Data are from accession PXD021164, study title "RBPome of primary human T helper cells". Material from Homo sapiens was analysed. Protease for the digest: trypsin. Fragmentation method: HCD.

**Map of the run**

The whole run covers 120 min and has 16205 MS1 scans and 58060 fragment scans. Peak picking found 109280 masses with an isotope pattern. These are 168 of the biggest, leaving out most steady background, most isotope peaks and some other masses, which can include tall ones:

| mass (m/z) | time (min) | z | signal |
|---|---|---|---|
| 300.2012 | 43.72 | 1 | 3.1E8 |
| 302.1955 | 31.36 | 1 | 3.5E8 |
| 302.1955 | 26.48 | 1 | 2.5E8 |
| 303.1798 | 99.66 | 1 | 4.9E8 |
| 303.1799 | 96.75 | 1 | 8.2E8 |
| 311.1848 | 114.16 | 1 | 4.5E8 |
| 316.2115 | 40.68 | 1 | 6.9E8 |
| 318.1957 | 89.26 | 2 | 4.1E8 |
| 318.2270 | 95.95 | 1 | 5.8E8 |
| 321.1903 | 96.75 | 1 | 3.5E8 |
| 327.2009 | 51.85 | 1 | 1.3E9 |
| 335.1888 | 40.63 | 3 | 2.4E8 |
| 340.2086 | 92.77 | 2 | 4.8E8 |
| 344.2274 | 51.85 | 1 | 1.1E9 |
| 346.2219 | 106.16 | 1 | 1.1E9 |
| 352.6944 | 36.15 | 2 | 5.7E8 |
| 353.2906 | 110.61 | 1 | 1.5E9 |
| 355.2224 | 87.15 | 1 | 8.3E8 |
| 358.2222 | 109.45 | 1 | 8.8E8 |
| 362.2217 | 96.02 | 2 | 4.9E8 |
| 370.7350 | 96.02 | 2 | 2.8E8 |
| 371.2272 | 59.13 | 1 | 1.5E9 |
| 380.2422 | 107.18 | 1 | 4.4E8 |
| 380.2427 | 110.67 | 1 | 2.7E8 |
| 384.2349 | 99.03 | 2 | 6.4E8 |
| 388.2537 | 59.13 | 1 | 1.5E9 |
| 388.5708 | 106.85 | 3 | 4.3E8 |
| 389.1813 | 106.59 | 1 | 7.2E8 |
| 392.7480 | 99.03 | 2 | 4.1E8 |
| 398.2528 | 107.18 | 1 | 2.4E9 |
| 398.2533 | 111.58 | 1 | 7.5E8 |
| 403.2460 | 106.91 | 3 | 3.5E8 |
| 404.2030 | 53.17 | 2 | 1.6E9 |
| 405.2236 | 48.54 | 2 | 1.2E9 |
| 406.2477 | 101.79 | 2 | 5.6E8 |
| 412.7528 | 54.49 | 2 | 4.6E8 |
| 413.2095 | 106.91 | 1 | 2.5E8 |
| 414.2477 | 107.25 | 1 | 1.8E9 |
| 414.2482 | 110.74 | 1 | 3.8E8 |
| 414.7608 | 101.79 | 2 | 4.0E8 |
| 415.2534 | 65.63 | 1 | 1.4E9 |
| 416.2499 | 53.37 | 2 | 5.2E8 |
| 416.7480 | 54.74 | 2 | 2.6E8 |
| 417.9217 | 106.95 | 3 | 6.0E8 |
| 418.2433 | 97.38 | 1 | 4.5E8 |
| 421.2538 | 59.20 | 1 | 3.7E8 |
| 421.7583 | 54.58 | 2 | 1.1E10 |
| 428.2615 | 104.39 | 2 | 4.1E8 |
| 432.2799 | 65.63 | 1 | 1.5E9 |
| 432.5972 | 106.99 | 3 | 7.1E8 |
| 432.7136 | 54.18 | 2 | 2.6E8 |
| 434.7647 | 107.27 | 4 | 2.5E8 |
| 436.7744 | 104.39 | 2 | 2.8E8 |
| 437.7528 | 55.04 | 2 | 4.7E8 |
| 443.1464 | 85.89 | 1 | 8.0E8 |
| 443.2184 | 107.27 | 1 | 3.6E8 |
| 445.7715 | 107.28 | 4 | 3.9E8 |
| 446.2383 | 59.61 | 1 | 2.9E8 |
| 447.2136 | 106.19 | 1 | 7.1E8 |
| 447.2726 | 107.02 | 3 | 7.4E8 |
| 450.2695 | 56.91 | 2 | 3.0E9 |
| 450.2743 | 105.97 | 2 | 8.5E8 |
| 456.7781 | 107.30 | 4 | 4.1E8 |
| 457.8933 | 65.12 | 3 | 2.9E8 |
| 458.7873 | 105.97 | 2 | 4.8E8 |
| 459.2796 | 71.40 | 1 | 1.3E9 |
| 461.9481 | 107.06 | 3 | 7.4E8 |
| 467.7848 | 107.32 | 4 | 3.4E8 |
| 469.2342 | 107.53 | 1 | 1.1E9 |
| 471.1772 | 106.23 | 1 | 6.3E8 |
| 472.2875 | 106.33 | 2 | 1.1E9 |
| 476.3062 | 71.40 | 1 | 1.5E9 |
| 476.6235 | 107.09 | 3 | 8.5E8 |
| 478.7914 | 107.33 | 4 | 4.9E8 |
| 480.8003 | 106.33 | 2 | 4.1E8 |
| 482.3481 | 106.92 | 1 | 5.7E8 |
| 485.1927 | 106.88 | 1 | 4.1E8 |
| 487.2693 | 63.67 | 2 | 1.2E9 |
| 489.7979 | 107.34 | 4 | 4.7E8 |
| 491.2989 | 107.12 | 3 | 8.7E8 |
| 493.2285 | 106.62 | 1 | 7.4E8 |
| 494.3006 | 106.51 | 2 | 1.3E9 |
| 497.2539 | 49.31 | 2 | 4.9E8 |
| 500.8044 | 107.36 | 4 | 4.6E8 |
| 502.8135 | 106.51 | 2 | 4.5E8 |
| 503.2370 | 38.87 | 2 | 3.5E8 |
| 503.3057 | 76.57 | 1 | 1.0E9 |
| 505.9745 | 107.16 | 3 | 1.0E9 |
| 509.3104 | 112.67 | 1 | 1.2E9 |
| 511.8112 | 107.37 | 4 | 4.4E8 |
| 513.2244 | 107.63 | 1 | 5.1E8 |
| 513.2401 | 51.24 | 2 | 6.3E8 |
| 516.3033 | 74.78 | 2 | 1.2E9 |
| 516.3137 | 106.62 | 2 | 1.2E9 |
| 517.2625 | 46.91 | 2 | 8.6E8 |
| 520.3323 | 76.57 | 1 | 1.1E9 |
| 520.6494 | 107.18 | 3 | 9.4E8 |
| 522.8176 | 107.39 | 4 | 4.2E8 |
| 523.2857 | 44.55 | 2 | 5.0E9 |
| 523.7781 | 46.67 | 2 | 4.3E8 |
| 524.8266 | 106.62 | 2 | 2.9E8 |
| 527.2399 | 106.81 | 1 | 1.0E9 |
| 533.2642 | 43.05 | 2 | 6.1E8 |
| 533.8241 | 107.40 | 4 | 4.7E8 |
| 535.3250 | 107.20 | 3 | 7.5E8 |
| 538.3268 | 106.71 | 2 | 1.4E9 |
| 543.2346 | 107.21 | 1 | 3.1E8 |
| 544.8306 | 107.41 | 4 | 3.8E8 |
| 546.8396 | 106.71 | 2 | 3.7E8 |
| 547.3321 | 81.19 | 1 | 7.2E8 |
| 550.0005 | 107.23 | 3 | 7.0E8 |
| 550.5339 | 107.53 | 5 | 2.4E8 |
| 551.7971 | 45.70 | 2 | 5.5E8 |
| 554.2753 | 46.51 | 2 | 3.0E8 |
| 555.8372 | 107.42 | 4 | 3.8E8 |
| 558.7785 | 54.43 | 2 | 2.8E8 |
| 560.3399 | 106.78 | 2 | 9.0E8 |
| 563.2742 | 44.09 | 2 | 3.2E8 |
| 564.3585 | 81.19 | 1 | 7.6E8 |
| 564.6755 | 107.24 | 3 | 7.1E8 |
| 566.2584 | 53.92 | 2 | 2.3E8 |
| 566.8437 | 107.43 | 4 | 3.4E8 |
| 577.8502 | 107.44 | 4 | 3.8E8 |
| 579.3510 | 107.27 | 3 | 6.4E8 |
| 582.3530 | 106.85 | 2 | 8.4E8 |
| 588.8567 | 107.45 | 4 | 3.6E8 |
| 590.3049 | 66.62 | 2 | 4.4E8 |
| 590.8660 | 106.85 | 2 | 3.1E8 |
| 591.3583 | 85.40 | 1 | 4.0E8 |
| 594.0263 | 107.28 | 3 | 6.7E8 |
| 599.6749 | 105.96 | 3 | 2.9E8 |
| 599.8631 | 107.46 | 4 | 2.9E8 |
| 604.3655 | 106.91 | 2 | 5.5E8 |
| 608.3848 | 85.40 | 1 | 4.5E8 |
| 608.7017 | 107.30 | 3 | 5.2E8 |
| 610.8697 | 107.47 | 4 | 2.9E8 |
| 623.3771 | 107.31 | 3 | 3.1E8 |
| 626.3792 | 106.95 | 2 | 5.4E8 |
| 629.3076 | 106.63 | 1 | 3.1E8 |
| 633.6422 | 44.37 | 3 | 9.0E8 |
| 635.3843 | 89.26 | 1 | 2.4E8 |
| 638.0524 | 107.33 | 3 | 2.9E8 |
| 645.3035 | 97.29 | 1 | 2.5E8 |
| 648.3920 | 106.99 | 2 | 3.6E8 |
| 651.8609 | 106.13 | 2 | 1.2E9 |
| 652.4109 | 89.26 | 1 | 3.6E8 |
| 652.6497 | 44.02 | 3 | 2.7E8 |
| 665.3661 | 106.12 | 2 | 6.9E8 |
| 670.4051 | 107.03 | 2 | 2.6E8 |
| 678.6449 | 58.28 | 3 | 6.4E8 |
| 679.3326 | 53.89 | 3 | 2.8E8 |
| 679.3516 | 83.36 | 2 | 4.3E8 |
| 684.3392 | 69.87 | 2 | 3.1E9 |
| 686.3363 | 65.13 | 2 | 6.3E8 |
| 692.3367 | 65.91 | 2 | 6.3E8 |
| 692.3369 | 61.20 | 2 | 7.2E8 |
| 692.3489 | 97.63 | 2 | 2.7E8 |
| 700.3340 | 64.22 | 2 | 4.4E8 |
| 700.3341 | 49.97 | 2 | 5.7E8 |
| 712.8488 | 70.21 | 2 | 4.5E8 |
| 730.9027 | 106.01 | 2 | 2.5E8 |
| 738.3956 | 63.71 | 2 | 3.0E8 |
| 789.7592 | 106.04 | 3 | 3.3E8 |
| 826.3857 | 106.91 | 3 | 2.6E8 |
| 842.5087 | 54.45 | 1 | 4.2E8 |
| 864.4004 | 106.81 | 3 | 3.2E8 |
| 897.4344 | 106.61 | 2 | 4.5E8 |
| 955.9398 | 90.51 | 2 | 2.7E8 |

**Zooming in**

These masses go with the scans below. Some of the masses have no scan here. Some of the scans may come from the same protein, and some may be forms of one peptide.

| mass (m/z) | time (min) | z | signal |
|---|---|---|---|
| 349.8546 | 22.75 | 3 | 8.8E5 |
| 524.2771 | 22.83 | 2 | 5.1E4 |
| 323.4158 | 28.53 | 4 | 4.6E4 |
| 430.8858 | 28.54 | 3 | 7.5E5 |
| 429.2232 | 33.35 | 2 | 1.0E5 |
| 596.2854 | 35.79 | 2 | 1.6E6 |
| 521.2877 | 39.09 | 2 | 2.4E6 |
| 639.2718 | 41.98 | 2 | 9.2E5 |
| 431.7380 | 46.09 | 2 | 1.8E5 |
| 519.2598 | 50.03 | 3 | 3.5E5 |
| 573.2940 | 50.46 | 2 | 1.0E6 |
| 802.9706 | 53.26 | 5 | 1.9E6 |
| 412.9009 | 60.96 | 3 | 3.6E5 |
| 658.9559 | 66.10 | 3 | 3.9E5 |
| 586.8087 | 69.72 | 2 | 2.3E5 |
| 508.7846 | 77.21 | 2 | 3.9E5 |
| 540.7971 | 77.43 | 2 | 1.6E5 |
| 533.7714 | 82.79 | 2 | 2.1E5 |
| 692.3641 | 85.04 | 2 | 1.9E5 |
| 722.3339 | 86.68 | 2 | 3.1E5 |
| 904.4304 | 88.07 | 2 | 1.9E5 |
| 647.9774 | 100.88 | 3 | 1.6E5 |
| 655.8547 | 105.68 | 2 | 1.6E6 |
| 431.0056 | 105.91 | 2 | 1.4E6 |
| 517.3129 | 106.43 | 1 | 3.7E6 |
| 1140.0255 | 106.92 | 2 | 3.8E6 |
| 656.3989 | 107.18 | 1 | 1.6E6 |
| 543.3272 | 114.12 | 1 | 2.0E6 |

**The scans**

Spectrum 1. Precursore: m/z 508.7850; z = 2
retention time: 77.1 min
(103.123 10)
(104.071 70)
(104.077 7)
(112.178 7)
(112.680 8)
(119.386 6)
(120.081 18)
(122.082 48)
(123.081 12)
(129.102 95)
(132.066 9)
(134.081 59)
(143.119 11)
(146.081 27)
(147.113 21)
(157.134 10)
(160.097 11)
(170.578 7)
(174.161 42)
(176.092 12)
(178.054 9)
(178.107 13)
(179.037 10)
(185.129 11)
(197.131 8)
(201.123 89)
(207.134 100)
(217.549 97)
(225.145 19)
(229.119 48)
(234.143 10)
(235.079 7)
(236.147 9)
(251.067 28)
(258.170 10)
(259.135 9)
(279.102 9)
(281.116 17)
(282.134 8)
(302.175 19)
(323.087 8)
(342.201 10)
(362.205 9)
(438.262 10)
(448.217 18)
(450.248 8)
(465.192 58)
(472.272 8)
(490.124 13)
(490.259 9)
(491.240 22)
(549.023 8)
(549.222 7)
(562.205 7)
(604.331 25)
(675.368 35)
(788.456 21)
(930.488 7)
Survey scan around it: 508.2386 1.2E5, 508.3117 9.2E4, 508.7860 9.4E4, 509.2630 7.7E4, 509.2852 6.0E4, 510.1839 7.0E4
Labelled peaks: 147.113 y1 +K, 234.143 y2 +S, 362.205 y3 +Q, 491.240 y4 +E, 604.331 y5 +L, 675.368 y6 +A, 788.456 y7 +L, 229.119 b2 +DL, 342.201 b3 +L, 129.102 y1-H2O, 201.123 a2
Likeliest peptide: DLLALEQSK
Probability: 99%

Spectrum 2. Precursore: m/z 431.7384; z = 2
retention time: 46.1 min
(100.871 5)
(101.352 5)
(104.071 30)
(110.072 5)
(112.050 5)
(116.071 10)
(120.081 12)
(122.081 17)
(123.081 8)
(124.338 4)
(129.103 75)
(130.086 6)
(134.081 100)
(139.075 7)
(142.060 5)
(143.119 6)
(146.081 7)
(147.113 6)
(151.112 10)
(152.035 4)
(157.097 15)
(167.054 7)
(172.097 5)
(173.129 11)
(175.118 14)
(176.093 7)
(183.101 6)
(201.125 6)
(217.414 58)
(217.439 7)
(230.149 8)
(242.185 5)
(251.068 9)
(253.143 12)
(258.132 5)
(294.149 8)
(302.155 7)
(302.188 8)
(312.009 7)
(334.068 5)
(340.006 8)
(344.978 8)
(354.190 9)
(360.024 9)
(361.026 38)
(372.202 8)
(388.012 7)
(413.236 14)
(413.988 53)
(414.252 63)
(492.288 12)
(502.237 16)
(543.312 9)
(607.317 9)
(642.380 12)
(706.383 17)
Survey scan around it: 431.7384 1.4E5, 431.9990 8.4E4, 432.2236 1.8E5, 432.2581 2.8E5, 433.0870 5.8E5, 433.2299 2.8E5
Labelled peaks: 147.113 y1 +K, 294.149 y2 +M(ox), 492.288 y4 +VV, 607.317 y5 +D, 706.383 y6 +V, 157.097 b2 +GV, 130.086 y1-NH3, 230.149 y2-CH4SO, 543.312 y5-CH4SO, 642.380 y6-CH4SO, 129.103 a2
Likeliest peptide: GVVDVVM(ox)K
Probability: 99%

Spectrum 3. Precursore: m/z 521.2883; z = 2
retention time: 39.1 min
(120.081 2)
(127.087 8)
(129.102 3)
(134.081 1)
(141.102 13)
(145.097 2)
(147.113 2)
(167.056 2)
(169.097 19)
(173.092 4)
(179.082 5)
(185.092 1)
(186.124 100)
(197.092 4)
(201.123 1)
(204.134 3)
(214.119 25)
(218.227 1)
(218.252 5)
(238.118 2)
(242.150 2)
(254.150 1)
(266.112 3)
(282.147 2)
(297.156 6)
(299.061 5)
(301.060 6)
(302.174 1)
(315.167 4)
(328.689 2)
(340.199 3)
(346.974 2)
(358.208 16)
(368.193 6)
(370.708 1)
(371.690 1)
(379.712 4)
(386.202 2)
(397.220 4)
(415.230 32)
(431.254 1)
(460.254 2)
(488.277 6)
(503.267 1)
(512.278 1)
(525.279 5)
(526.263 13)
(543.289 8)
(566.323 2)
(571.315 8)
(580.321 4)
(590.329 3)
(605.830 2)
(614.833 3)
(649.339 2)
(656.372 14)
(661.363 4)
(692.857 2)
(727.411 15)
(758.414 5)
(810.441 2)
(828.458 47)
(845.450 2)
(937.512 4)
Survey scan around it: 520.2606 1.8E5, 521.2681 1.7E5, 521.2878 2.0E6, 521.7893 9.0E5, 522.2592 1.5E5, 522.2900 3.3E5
Labelled peaks: 147.113 y1 +K, 204.134 y2 +G, 358.208 y4 +PG, 415.230 y5 +G, 543.289 y6 +Q, 656.372 y7 +I, 328.689 y7^2, 727.411 y8 +A, 828.458 y9 +T, 214.119 b2 +NV, 315.167 b3 +T, 386.202 b4 +A, 129.102 y1-H2O, 340.199 y4-H2O, 526.263 y6-NH3, 810.441 y9-H2O, 197.092 b2-NH3, 297.156 b3-H2O, 368.193 b4-H2O, 186.124 a2, 512.278 precursor-H2O^2, 145.097 TA-CO internal, 173.092 TA internal, 201.123 VT internal, 242.150 IQ internal
Likeliest peptide: NVTAIQGPGGK
Probability: 99%

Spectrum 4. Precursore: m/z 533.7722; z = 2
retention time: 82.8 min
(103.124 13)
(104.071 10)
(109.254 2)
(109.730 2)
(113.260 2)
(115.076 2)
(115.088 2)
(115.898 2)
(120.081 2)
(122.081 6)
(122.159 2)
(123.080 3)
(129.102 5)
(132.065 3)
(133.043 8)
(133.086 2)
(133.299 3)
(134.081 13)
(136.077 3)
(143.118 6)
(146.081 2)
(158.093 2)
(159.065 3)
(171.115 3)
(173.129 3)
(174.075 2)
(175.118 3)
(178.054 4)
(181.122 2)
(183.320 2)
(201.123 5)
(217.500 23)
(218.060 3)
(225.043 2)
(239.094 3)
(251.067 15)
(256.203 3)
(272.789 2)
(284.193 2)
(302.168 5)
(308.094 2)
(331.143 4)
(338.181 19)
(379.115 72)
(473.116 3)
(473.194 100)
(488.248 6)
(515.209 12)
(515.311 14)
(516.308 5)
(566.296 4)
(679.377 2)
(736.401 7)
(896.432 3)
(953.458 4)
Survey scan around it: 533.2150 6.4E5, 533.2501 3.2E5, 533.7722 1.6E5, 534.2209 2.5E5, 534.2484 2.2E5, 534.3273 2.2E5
Labelled peaks: 175.118 y1 +R, 338.181 y2 +Y, 566.296 y4 +LD, 679.377 y5 +L, 736.401 y6 +G, 896.432 y7 +C(cam), 953.458 y8 +G, 171.115 b2 +LG, 331.143 b3 +C(cam), 158.093 y1-NH3, 143.118 a2, 133.043 imm. C(cam), 136.077 imm. Y
Likeliest peptide: LGC(cam)GLLDYR
Probability: 90%

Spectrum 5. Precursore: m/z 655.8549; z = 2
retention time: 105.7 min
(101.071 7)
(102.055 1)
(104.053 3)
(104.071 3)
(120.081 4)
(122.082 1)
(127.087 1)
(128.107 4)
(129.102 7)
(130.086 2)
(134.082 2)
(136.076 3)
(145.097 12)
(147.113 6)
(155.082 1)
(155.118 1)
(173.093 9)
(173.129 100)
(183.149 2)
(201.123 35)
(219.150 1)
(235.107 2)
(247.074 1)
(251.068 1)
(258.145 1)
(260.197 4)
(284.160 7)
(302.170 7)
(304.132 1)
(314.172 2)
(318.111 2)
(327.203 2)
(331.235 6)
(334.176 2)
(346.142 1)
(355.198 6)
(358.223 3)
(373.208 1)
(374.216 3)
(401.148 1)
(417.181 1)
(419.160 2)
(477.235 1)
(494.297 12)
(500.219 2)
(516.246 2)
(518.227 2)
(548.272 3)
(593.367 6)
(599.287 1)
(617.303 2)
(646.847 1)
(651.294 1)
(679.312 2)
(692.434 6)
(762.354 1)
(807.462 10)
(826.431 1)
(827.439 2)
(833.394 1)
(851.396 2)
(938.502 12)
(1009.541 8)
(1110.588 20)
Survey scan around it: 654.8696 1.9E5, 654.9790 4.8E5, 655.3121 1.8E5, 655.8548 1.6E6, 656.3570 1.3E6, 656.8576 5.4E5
Labelled peaks: 147.113 y1 +K, 260.197 y2 +L, 331.235 y3 +A, 494.297 y4 +Y, 593.367 y5 +V, 692.434 y6 +V, 807.462 y7 +D, 938.502 y8 +M, 1009.541 y9 +A, 1110.588 y10 +T, 201.123 b2 +TV, 302.170 b3 +T, 373.208 b4 +A, 129.102 y1-H2O, 130.086 y1-NH3, 284.160 b3-H2O, 355.198 b4-H2O, 173.129 a2, 646.847 precursor-H2O^2, 145.097 TA-CO internal, 155.082 TA-H2O internal, 173.093 TA internal, 235.107 YA internal, 247.074 MD internal, 304.132 TAM internal, 314.172 DVV internal, 318.111 AMD internal, 334.176 VYA internal, 346.142 MDV internal, 417.181 AMDV internal, 419.160 TAMD internal, 477.235 DVVY internal, 104.053 imm. M, 136.076 imm. Y
Likeliest peptide: TVTAMDVVYALK
Probability: 99%

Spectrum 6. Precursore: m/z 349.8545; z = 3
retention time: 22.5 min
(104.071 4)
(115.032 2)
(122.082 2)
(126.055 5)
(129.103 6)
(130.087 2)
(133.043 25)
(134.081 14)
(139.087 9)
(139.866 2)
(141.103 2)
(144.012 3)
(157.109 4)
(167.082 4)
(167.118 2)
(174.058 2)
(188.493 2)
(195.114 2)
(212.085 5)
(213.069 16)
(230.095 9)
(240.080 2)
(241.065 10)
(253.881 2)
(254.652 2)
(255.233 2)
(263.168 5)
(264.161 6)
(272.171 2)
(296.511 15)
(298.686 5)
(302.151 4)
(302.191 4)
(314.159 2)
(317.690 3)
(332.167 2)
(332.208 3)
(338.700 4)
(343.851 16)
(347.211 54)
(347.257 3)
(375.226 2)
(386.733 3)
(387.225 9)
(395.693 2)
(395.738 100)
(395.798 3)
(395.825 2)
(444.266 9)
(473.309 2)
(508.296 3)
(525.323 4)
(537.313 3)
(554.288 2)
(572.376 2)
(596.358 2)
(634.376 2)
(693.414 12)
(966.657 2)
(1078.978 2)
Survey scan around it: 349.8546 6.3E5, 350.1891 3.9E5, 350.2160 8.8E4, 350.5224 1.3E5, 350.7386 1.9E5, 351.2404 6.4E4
Labelled peaks: 272.171 y2 +PR, 525.323 y4 +PR, 263.168 y4^2, 596.358 y5 +A, 298.686 y5^2, 693.414 y6 +P, 347.211 y6^2, 395.738 y7^2 +P, 264.161 y7^3, 444.266 y8^2 +P, 296.511 y8^3, 157.109 y1-H2O, 508.296 y4-NH3, 254.652 y4-NH3^2, 338.700 y6-NH3^2, 387.225 y7-NH3^2, 240.080 b2-H2O, 133.043 a1, 230.095 a2, 343.851 precursor-H2O^3, 167.118 PP-CO internal, 195.114 PP internal
Likeliest peptide: C(cam)PPPAPRPR
Probability: 99%

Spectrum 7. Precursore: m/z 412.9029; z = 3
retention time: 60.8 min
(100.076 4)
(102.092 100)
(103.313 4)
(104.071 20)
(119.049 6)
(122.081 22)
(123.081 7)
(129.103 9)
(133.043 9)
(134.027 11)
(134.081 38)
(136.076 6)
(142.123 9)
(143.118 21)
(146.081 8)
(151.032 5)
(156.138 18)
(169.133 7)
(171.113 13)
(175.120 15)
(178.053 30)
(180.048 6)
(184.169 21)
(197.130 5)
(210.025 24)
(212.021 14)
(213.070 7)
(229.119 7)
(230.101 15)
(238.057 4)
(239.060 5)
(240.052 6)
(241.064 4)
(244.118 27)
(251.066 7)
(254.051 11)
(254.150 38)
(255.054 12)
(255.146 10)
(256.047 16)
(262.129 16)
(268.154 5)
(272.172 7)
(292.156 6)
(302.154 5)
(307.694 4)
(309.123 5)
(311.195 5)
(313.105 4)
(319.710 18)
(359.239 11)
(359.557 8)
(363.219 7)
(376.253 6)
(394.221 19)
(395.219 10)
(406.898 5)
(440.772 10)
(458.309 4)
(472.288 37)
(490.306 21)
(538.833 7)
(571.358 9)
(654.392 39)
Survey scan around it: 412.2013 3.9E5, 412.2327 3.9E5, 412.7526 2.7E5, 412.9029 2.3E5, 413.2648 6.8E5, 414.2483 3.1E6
Labelled peaks: 175.120 y1 +R, 319.710 y5^2, 376.253 y6^2 +I, 440.772 y7^2 +E, 490.306 y8^2 +V, 538.833 y9^2 +P, 359.557 y9^3, 311.195 y5-NH3^2, 133.043 a1, 406.898 precursor-H2O^3
Likeliest peptide: C(cam)PVEIPPIRR
Probability: 90%

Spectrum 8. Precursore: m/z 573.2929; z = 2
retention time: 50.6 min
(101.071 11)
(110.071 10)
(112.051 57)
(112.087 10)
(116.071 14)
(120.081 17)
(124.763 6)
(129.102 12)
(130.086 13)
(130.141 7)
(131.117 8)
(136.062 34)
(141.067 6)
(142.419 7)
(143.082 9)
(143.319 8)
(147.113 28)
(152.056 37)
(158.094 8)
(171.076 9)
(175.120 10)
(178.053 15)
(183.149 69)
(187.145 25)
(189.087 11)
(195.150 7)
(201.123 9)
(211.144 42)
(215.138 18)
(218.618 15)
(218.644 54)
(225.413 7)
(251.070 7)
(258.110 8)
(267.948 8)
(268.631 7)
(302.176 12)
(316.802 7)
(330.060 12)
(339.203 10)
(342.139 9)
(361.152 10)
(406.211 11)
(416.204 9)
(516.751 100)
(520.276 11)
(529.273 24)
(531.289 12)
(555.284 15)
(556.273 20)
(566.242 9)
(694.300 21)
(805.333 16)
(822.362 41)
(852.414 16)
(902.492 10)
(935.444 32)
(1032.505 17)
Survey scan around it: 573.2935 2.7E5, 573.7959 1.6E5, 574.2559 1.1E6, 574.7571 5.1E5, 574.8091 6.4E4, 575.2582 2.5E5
Labelled peaks: 147.113 y1 +K, 406.211 y3 +C(cam)V, 566.242 y4 +C(cam), 694.300 y5 +Q, 822.362 y6 +Q, 935.444 y7 +L, 1032.505 y8 +P, 516.751 y8^2, 211.144 b2 +LP, 129.102 y1-H2O, 130.086 y1-NH3, 805.333 y6-NH3, 183.149 a2, 339.203 PLQ internal, 101.071 imm. Q
Likeliest peptide: LPLQQC(cam)C(cam)VK
Probability: 99%

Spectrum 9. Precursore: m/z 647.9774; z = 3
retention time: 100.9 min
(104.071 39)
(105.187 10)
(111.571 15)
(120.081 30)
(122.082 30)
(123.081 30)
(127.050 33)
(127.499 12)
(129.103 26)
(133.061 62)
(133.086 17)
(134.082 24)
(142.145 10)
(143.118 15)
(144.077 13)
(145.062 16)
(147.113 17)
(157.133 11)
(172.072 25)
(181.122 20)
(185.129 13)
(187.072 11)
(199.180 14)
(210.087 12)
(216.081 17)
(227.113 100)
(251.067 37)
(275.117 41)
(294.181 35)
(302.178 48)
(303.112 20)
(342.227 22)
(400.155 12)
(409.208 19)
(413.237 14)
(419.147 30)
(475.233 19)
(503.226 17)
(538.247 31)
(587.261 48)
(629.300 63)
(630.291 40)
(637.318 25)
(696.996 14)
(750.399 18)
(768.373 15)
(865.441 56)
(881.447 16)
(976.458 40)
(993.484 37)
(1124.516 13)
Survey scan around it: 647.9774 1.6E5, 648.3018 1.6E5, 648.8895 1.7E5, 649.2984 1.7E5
Labelled peaks: 147.113 y1 +K, 294.181 y2 +F, 409.208 y3 +D, 538.247 y4 +E, 637.318 y5 +V, 750.399 y6 +L, 865.441 y7 +D, 129.103 y1-H2O, 976.458 y8-H2O, 587.261 b10-H2O^2, 120.081 imm. F
Likeliest peptide: LDSELKNM(ox)EDLVEDFK via the M+1 peak
Probability: 90%

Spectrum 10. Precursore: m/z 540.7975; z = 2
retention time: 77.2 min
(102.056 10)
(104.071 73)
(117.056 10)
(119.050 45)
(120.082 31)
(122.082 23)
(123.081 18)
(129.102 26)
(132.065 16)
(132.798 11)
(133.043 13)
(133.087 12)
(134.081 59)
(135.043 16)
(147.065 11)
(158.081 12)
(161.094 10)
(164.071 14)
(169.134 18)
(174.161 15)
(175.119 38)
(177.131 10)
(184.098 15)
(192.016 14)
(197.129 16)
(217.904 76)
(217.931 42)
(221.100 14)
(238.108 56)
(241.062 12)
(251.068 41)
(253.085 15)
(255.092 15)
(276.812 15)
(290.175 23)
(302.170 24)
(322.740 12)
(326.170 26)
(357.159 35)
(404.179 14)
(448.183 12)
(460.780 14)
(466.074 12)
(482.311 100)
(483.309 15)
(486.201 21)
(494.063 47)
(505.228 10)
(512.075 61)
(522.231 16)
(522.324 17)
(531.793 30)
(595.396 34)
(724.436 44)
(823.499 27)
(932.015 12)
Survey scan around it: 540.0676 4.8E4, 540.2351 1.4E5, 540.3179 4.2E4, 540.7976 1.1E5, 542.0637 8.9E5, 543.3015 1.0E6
Labelled peaks: 175.119 y1 +R, 482.311 y4 +PPI, 595.396 y5 +I, 724.436 y6 +E, 823.499 y7 +V, 460.780 y8^2 +P, 357.159 b3 +C(cam)PV, 486.201 b4 +E, 133.043 a1, 531.793 precursor-H2O^2, 326.170 PVE internal, 102.056 imm. E
Likeliest peptide: C(cam)PVEIPPIR
Probability: 99%

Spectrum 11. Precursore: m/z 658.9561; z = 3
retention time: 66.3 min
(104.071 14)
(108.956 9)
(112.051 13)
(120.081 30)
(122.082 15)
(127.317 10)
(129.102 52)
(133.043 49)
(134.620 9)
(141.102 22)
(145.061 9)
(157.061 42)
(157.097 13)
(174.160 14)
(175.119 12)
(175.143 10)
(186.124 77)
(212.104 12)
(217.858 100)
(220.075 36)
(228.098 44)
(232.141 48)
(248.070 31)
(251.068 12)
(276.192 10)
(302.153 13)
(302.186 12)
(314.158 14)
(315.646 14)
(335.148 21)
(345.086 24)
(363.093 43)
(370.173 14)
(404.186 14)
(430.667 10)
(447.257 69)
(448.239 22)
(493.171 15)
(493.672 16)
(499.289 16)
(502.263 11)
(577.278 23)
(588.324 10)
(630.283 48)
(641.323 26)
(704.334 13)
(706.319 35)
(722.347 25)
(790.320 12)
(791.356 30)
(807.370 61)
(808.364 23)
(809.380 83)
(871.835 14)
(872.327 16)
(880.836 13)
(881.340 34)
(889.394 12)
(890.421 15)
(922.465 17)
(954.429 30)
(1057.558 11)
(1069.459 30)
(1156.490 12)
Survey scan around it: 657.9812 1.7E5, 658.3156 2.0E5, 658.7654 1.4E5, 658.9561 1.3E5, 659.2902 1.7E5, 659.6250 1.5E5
Labelled peaks: 175.119 y1 +R, 335.148 y2 +C(cam), 448.239 y3 +I, 577.278 y4 +E, 706.319 y5 +E, 807.370 y6 +T, 404.186 y6^2, 954.429 y7 +F, 1069.459 y8 +D, 1156.490 y9 +S, 120.081 imm. F, 133.043 imm. C(cam)
Likeliest peptide: DLGGNAKC(cam)SDFTEEIC(cam)R via the M+3 peak
Probability: 80%
Other possibilities: DLGGN(deam)AKC(cam)SDFTEEIC(cam)R via the M+2 peak (15%)

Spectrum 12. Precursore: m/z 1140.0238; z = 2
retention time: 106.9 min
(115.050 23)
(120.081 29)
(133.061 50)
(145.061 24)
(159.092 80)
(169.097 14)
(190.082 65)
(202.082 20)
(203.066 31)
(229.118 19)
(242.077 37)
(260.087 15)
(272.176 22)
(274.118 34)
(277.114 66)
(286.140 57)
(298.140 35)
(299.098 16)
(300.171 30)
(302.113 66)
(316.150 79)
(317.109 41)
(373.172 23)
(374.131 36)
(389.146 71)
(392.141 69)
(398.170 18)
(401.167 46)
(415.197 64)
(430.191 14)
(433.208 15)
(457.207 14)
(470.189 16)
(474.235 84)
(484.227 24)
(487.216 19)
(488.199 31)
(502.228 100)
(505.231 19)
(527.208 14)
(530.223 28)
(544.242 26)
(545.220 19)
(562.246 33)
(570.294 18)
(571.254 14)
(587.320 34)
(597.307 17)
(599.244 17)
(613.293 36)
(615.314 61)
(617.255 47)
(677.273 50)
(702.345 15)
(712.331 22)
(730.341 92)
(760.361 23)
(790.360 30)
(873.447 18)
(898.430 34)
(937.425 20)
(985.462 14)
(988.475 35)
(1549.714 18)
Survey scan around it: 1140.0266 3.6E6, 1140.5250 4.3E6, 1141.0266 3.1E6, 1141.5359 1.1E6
Labelled peaks: -
Likeliest peptide: no reliable match

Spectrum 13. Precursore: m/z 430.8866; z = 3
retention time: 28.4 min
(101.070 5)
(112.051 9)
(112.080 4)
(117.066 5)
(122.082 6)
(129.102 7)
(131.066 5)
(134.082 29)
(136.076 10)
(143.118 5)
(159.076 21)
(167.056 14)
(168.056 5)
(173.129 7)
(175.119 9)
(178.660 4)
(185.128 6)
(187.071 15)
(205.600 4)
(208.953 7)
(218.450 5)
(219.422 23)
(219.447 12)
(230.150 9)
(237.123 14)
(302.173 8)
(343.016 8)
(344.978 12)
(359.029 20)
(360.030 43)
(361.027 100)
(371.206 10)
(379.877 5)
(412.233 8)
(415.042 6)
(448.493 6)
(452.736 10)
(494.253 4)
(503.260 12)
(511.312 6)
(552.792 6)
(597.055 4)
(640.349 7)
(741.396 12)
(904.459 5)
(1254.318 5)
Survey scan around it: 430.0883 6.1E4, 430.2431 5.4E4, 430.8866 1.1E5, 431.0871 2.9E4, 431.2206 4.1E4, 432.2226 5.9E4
Labelled peaks: 175.119 y1 +R, 511.312 y4 +HAK, 640.349 y5 +E, 741.396 y6 +T, 371.206 y6^2, 904.459 y7 +Y, 452.736 y7^2, 503.260 y8^2 +T, 552.792 y9^2 +V, 187.071 b2 +DA, 494.253 y8-H2O^2, 159.076 a2, 136.076 imm. Y
Likeliest peptide: DAVTYTEHAKR
Probability: 99%

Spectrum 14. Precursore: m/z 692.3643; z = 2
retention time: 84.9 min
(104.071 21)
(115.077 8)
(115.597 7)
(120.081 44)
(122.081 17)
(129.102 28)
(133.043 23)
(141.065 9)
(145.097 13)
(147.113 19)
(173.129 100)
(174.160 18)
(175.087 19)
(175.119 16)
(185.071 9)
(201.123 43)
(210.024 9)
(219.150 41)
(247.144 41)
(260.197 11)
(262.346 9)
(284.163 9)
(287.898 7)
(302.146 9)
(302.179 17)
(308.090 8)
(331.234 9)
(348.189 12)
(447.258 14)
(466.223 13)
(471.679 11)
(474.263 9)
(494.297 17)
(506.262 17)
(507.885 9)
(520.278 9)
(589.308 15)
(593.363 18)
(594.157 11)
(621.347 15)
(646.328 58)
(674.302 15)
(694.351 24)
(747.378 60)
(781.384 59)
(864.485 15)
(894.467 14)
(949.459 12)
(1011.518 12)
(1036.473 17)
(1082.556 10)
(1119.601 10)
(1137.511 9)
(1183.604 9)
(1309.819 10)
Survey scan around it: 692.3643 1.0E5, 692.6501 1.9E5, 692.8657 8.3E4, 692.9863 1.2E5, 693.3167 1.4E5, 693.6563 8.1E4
Relative to scan 5, this peptide measures about 73.02 Da heavier. Shared peaks include that scan's b2, y1, y2, y3, y4 and y5. Shifted by that mass: scan 5's y8 to 1011.518, y9 to 1082.556, y10 to 1183.604.
Labelled peaks: 147.113 y1 +K, 260.197 y2 +L, 331.234 y3 +A, 494.297 y4 +Y, 593.363 y5 +V, 864.485 y7 +D(cam)V, 1011.518 y8 +M(ox), 506.262 y8^2, 1082.556 y9 +A, 1183.604 y10 +T, 201.123 b2 +TV, 129.102 y1-H2O, 474.263 y8-CH4SO^2, 1119.601 y10-CH4SO, 284.163 b3-H2O, 173.129 a2, 348.189 YAL internal, 447.258 VYAL internal
Likeliest peptide: TVTAM(ox)D(cam)VVYALK
Probability: 75%

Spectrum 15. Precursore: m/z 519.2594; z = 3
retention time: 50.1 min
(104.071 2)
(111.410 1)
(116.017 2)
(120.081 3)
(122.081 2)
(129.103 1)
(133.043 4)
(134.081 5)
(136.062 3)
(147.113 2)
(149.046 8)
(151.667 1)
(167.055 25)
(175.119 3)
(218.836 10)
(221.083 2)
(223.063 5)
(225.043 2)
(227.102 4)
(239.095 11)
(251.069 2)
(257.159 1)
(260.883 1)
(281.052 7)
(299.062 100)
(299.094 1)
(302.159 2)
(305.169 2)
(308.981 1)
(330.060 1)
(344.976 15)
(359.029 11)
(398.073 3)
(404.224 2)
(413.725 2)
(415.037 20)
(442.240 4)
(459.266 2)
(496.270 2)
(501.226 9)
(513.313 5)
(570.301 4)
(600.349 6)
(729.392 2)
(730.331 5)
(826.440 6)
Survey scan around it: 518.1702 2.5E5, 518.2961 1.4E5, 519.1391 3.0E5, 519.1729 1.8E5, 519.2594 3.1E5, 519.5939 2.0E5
Labelled peaks: 175.119 y1 +R, 513.313 y4 +PLQ, 257.159 y4^2, 600.349 y5 +S, 729.392 y6 +E, 826.440 y7 +P, 413.725 y7^2, 442.240 b3 +(cam)-RLD, 570.301 b4 +Q, 730.331 b5 +C(cam), 133.043 imm. C(cam)
Likeliest peptide: (cam)-RLDQC(cam)PESPLQR
Probability: 25%
Other possibilities: RLD(cam)QC(cam)PESPLQR (10%)

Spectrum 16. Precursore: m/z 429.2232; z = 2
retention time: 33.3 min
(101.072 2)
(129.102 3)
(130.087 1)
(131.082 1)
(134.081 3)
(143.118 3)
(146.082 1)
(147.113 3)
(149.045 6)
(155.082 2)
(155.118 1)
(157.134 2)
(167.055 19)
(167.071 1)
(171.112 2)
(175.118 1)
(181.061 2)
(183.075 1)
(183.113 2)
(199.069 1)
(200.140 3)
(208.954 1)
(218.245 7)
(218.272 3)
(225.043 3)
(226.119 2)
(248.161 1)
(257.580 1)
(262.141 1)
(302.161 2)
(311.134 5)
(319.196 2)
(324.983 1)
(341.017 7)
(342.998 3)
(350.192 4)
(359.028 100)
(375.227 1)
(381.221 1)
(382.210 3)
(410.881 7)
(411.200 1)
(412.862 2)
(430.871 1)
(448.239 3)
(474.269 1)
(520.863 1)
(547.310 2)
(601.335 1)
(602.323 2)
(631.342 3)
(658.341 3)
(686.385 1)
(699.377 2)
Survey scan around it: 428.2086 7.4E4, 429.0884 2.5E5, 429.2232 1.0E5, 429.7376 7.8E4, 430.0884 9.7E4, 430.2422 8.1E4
Labelled peaks: 147.113 y1 +K, 248.161 y2 +T, 319.196 y3 +A, 448.239 y4 +E, 547.310 y5 +V, 183.075 b2 +(pyro)-QA, 311.134 b3 +Q, 129.102 y1-H2O, 130.087 y1-NH3, 658.341 y6-NH3, 155.082 a2, 101.072 imm. Q
Likeliest peptide: (pyro)-QAQVEATK
Probability: 90%

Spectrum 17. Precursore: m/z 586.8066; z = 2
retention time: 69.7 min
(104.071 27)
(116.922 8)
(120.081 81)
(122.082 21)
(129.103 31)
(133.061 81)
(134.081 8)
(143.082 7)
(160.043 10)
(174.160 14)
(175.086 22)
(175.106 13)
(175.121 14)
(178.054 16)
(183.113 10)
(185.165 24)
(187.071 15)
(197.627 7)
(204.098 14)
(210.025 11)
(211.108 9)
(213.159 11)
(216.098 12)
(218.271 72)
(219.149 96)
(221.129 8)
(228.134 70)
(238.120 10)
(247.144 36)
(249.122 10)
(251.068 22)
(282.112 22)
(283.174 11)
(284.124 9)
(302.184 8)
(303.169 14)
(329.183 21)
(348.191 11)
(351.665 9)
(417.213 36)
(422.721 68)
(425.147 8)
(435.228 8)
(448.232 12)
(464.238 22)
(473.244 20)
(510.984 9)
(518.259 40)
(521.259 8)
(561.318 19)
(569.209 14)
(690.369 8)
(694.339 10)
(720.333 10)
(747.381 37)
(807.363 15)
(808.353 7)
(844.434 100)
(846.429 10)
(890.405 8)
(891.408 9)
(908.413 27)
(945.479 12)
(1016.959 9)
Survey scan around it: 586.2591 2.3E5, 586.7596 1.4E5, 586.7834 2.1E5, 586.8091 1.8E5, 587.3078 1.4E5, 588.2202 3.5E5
Labelled peaks: 175.121 y1 +R, 448.232 y3 +C(cam)I, 561.318 y4 +L, 747.381 y6 +GE, 844.434 y7 +P, 422.721 y7^2, 945.479 y8 +T, 473.244 y8^2, 228.134 b2 +LN, 329.183 b3 +T, 464.238 y8-H2O^2, 521.259 y9-H2O^2, 211.108 b2-NH3, 284.124 PGE internal
Likeliest peptide: LNTPGELC(cam)IR
Probability: 99%

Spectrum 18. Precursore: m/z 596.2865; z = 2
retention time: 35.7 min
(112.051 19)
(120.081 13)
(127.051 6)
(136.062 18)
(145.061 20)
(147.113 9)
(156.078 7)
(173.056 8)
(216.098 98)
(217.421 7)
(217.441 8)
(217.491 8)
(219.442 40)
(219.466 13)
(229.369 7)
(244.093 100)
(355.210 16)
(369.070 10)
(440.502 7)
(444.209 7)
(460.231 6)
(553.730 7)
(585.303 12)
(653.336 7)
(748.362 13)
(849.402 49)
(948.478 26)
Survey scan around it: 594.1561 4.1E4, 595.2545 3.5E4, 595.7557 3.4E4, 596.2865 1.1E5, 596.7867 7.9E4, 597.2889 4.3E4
Labelled peaks: 147.113 y1 +K, 355.210 y3 +HA, 585.303 y5 +TE, 748.362 y6 +Y, 948.478 y8 +VT, 173.056 b1 +(cam)-D, 244.093 b2 +A, 444.209 b4 +VT, 145.061 a1, 216.098 a2
Likeliest peptide: (cam)-DAVTYTEHAK
Probability: 65%
Other possibilities: D(cam)AVTYTEHAK (25%)

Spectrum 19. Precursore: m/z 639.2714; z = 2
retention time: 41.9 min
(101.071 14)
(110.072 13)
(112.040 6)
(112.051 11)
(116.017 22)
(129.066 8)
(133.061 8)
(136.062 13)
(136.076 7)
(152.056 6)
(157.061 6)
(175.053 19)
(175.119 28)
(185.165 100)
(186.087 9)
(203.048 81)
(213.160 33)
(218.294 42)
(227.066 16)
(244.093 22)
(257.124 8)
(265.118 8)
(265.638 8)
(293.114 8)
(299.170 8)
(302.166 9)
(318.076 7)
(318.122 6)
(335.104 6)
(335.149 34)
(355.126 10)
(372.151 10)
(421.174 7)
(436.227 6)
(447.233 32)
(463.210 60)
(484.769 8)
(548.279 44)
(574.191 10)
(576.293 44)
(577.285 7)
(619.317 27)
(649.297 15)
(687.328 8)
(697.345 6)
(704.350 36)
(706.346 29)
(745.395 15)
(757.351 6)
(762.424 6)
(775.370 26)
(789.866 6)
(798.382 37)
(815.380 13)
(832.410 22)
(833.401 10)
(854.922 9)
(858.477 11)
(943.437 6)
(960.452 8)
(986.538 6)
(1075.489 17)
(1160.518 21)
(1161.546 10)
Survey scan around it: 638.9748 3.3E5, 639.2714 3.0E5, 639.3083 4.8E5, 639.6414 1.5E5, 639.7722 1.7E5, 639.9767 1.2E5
Labelled peaks: 175.119 y1 +R, 335.149 y2 +C(cam), 463.210 y3 +Q, 576.293 y4 +I, 704.350 y5 +Q, 832.410 y6 +Q, 1075.489 y8 +DQ, 203.048 b1 +(ac)-C(cam), 318.076 b2 +D, 574.191 b4 +QQ, 318.122 y2-NH3, 687.328 y5-NH3, 815.380 y6-NH3, 943.437 y7-NH3, 175.053 a1, 372.151 DQQ internal, 101.071 imm. Q
Likeliest peptide: (ac)-C(cam)DQQQIQC(cam)R
Probability: 99%

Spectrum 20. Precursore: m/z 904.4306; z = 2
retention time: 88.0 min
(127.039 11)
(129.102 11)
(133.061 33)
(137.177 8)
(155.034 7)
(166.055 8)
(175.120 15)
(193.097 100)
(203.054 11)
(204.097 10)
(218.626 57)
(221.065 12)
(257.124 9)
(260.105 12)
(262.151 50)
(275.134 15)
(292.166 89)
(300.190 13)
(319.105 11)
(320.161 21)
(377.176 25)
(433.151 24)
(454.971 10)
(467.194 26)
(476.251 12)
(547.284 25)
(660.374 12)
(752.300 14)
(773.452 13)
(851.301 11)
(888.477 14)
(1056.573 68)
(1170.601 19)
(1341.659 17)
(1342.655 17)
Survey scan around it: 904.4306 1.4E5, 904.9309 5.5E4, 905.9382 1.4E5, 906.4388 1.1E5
Labelled peaks: 175.120 y1 +R, 262.151 y2 +S, 377.176 y3 +D, 476.251 y4 +V, 547.284 y5 +A, 660.374 y6 +L, 773.452 y7 +L, 888.477 y8 +D, 1056.573 y10 +PA, 1170.601 y11 +N, 1341.659 y13 +GN, 320.161 b2 +(cam)-YV, 467.194 b3 +M(ox), 752.300 b6 +GNN, 193.097 a1, 292.166 a2, 319.105 M(ox)GN internal, 433.151 M(ox)GNN internal, 1342.655 y13 iso1
Likeliest peptide: (cam)-YVM(ox)GNNPADLLAVDSR
Probability: 70%

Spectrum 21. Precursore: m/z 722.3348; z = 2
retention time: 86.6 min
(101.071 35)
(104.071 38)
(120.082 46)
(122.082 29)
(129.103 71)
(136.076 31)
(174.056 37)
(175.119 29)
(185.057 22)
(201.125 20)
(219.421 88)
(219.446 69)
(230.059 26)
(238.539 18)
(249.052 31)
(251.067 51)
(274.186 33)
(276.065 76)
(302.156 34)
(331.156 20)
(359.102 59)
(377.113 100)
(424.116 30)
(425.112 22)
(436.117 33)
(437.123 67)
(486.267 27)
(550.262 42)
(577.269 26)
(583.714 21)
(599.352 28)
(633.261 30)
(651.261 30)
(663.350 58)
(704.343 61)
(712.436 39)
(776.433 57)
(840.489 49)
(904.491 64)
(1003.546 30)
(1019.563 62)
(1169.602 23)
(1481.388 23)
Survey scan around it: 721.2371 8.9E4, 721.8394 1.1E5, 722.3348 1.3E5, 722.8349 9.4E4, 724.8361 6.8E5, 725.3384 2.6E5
Labelled peaks: 175.119 y1 +R, 274.186 y2 +V, 550.262 y4 +M(ox)E, 663.350 y5 +I, 776.433 y6 +L, 904.491 y7 +Q, 276.065 b2 +C(cam)D, 377.113 b3 +T, 486.267 y4-CH4SO, 599.352 y5-CH4SO, 712.436 y6-CH4SO, 840.489 y7-CH4SO, 359.102 b3-H2O, 101.071 imm. Q, 136.076 imm. Y
Likeliest peptide: C(cam)DTYQLIM(ox)EVR
Probability: 99%

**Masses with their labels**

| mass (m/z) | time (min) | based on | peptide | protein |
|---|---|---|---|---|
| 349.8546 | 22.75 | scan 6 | C(cam)PPPAPRPR | KPRP (or a close relative), a contaminant |
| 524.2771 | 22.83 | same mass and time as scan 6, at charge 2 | C(cam)PPPAPRPR | KPRP (or a close relative), a contaminant |
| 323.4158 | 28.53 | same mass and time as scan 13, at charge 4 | DAVTYTEHAKR | H4C1 |
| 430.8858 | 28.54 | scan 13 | DAVTYTEHAKR | H4C1 |
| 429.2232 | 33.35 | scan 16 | (pyro)-QAQVEATK | PITRM1 |
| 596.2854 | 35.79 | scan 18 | (cam)-DAVTYTEHAK (site uncertain) | H4C1 |
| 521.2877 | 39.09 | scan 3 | NVTAIQGPGGK | IDH3A |
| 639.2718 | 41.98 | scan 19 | (ac)-C(cam)DQQQIQC(cam)R | KPRP (or a close relative), a contaminant |
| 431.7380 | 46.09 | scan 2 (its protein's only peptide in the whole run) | GVVDVVM(ox)K | GFM2 (rests on one peptide) |
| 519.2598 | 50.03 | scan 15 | (cam)-RLDQC(cam)PESPLQR (only a guess) | KPRP (or a close relative), a contaminant, if the peptide is right |
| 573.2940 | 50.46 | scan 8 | LPLQQC(cam)C(cam)VK | KPRP (or a close relative), a contaminant |
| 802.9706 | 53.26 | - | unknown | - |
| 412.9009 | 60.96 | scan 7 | C(cam)PVEIPPIRR | KPRP (or a close relative), a contaminant |
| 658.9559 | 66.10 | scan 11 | DLGGNAKC(cam)SDFTEEIC(cam)R via the M+3 peak (uncertain) | IDH3A |
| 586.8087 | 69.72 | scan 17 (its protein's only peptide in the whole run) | LNTPGELC(cam)IR | ACSF2 (rests on one peptide) |
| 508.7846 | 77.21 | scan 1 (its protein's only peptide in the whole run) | DLLALEQSK | PDPR (rests on one peptide) |
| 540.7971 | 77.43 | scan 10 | C(cam)PVEIPPIR | KPRP (or a close relative), a contaminant |
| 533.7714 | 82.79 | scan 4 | LGC(cam)GLLDYR | PITRM1 |
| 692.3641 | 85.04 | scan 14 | TVTAM(ox)D(cam)VVYALK (uncertain) | H4C1, if the peptide is right |
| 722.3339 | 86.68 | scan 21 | C(cam)DTYQLIM(ox)EVR | DSC1, a contaminant |
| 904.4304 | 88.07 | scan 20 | (cam)-YVM(ox)GNNPADLLAVDSR (uncertain) | DSG1, a contaminant, if the peptide is right |
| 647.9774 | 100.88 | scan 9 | LDSELKNM(ox)EDLVEDFK via the M+1 peak | KRT3 (or a close relative), a contaminant |
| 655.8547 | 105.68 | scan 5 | TVTAMDVVYALK | H4C1 |
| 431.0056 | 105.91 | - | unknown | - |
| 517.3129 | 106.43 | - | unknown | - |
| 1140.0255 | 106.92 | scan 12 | unknown | - |
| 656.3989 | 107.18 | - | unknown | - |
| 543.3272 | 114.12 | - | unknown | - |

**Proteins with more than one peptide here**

- Scans 3 and 11: 2 peptides of Isocitrate dehydrogenase [NAD] subunit alpha, mitochondrial (IDH3A, P50213). These scans cover residues 67-77 and 344-360 of its 366 residues.
- Scans 4 and 16: 2 peptides of Presequence protease, mitochondrial (PITRM1, Q5JRX3). These scans cover residues 514-521 and 625-633 of its 1037 residues.
- Scans 5, 13 and 18: 3 peptides of Histone H4 (H4C1, P62805). These scans cover residues 69-79 and 81-92 of its 103 residues. Scan 14 may belong here too.
- Scans 6, 7, 8, 10 and 19: 5 peptides of Keratinocyte proline-rich protein (KPRP, Q5T749), a common contaminant. These scans cover residues 2-19, 343-352 and 399-407 of its 579 residues. Scan 15 may belong here too.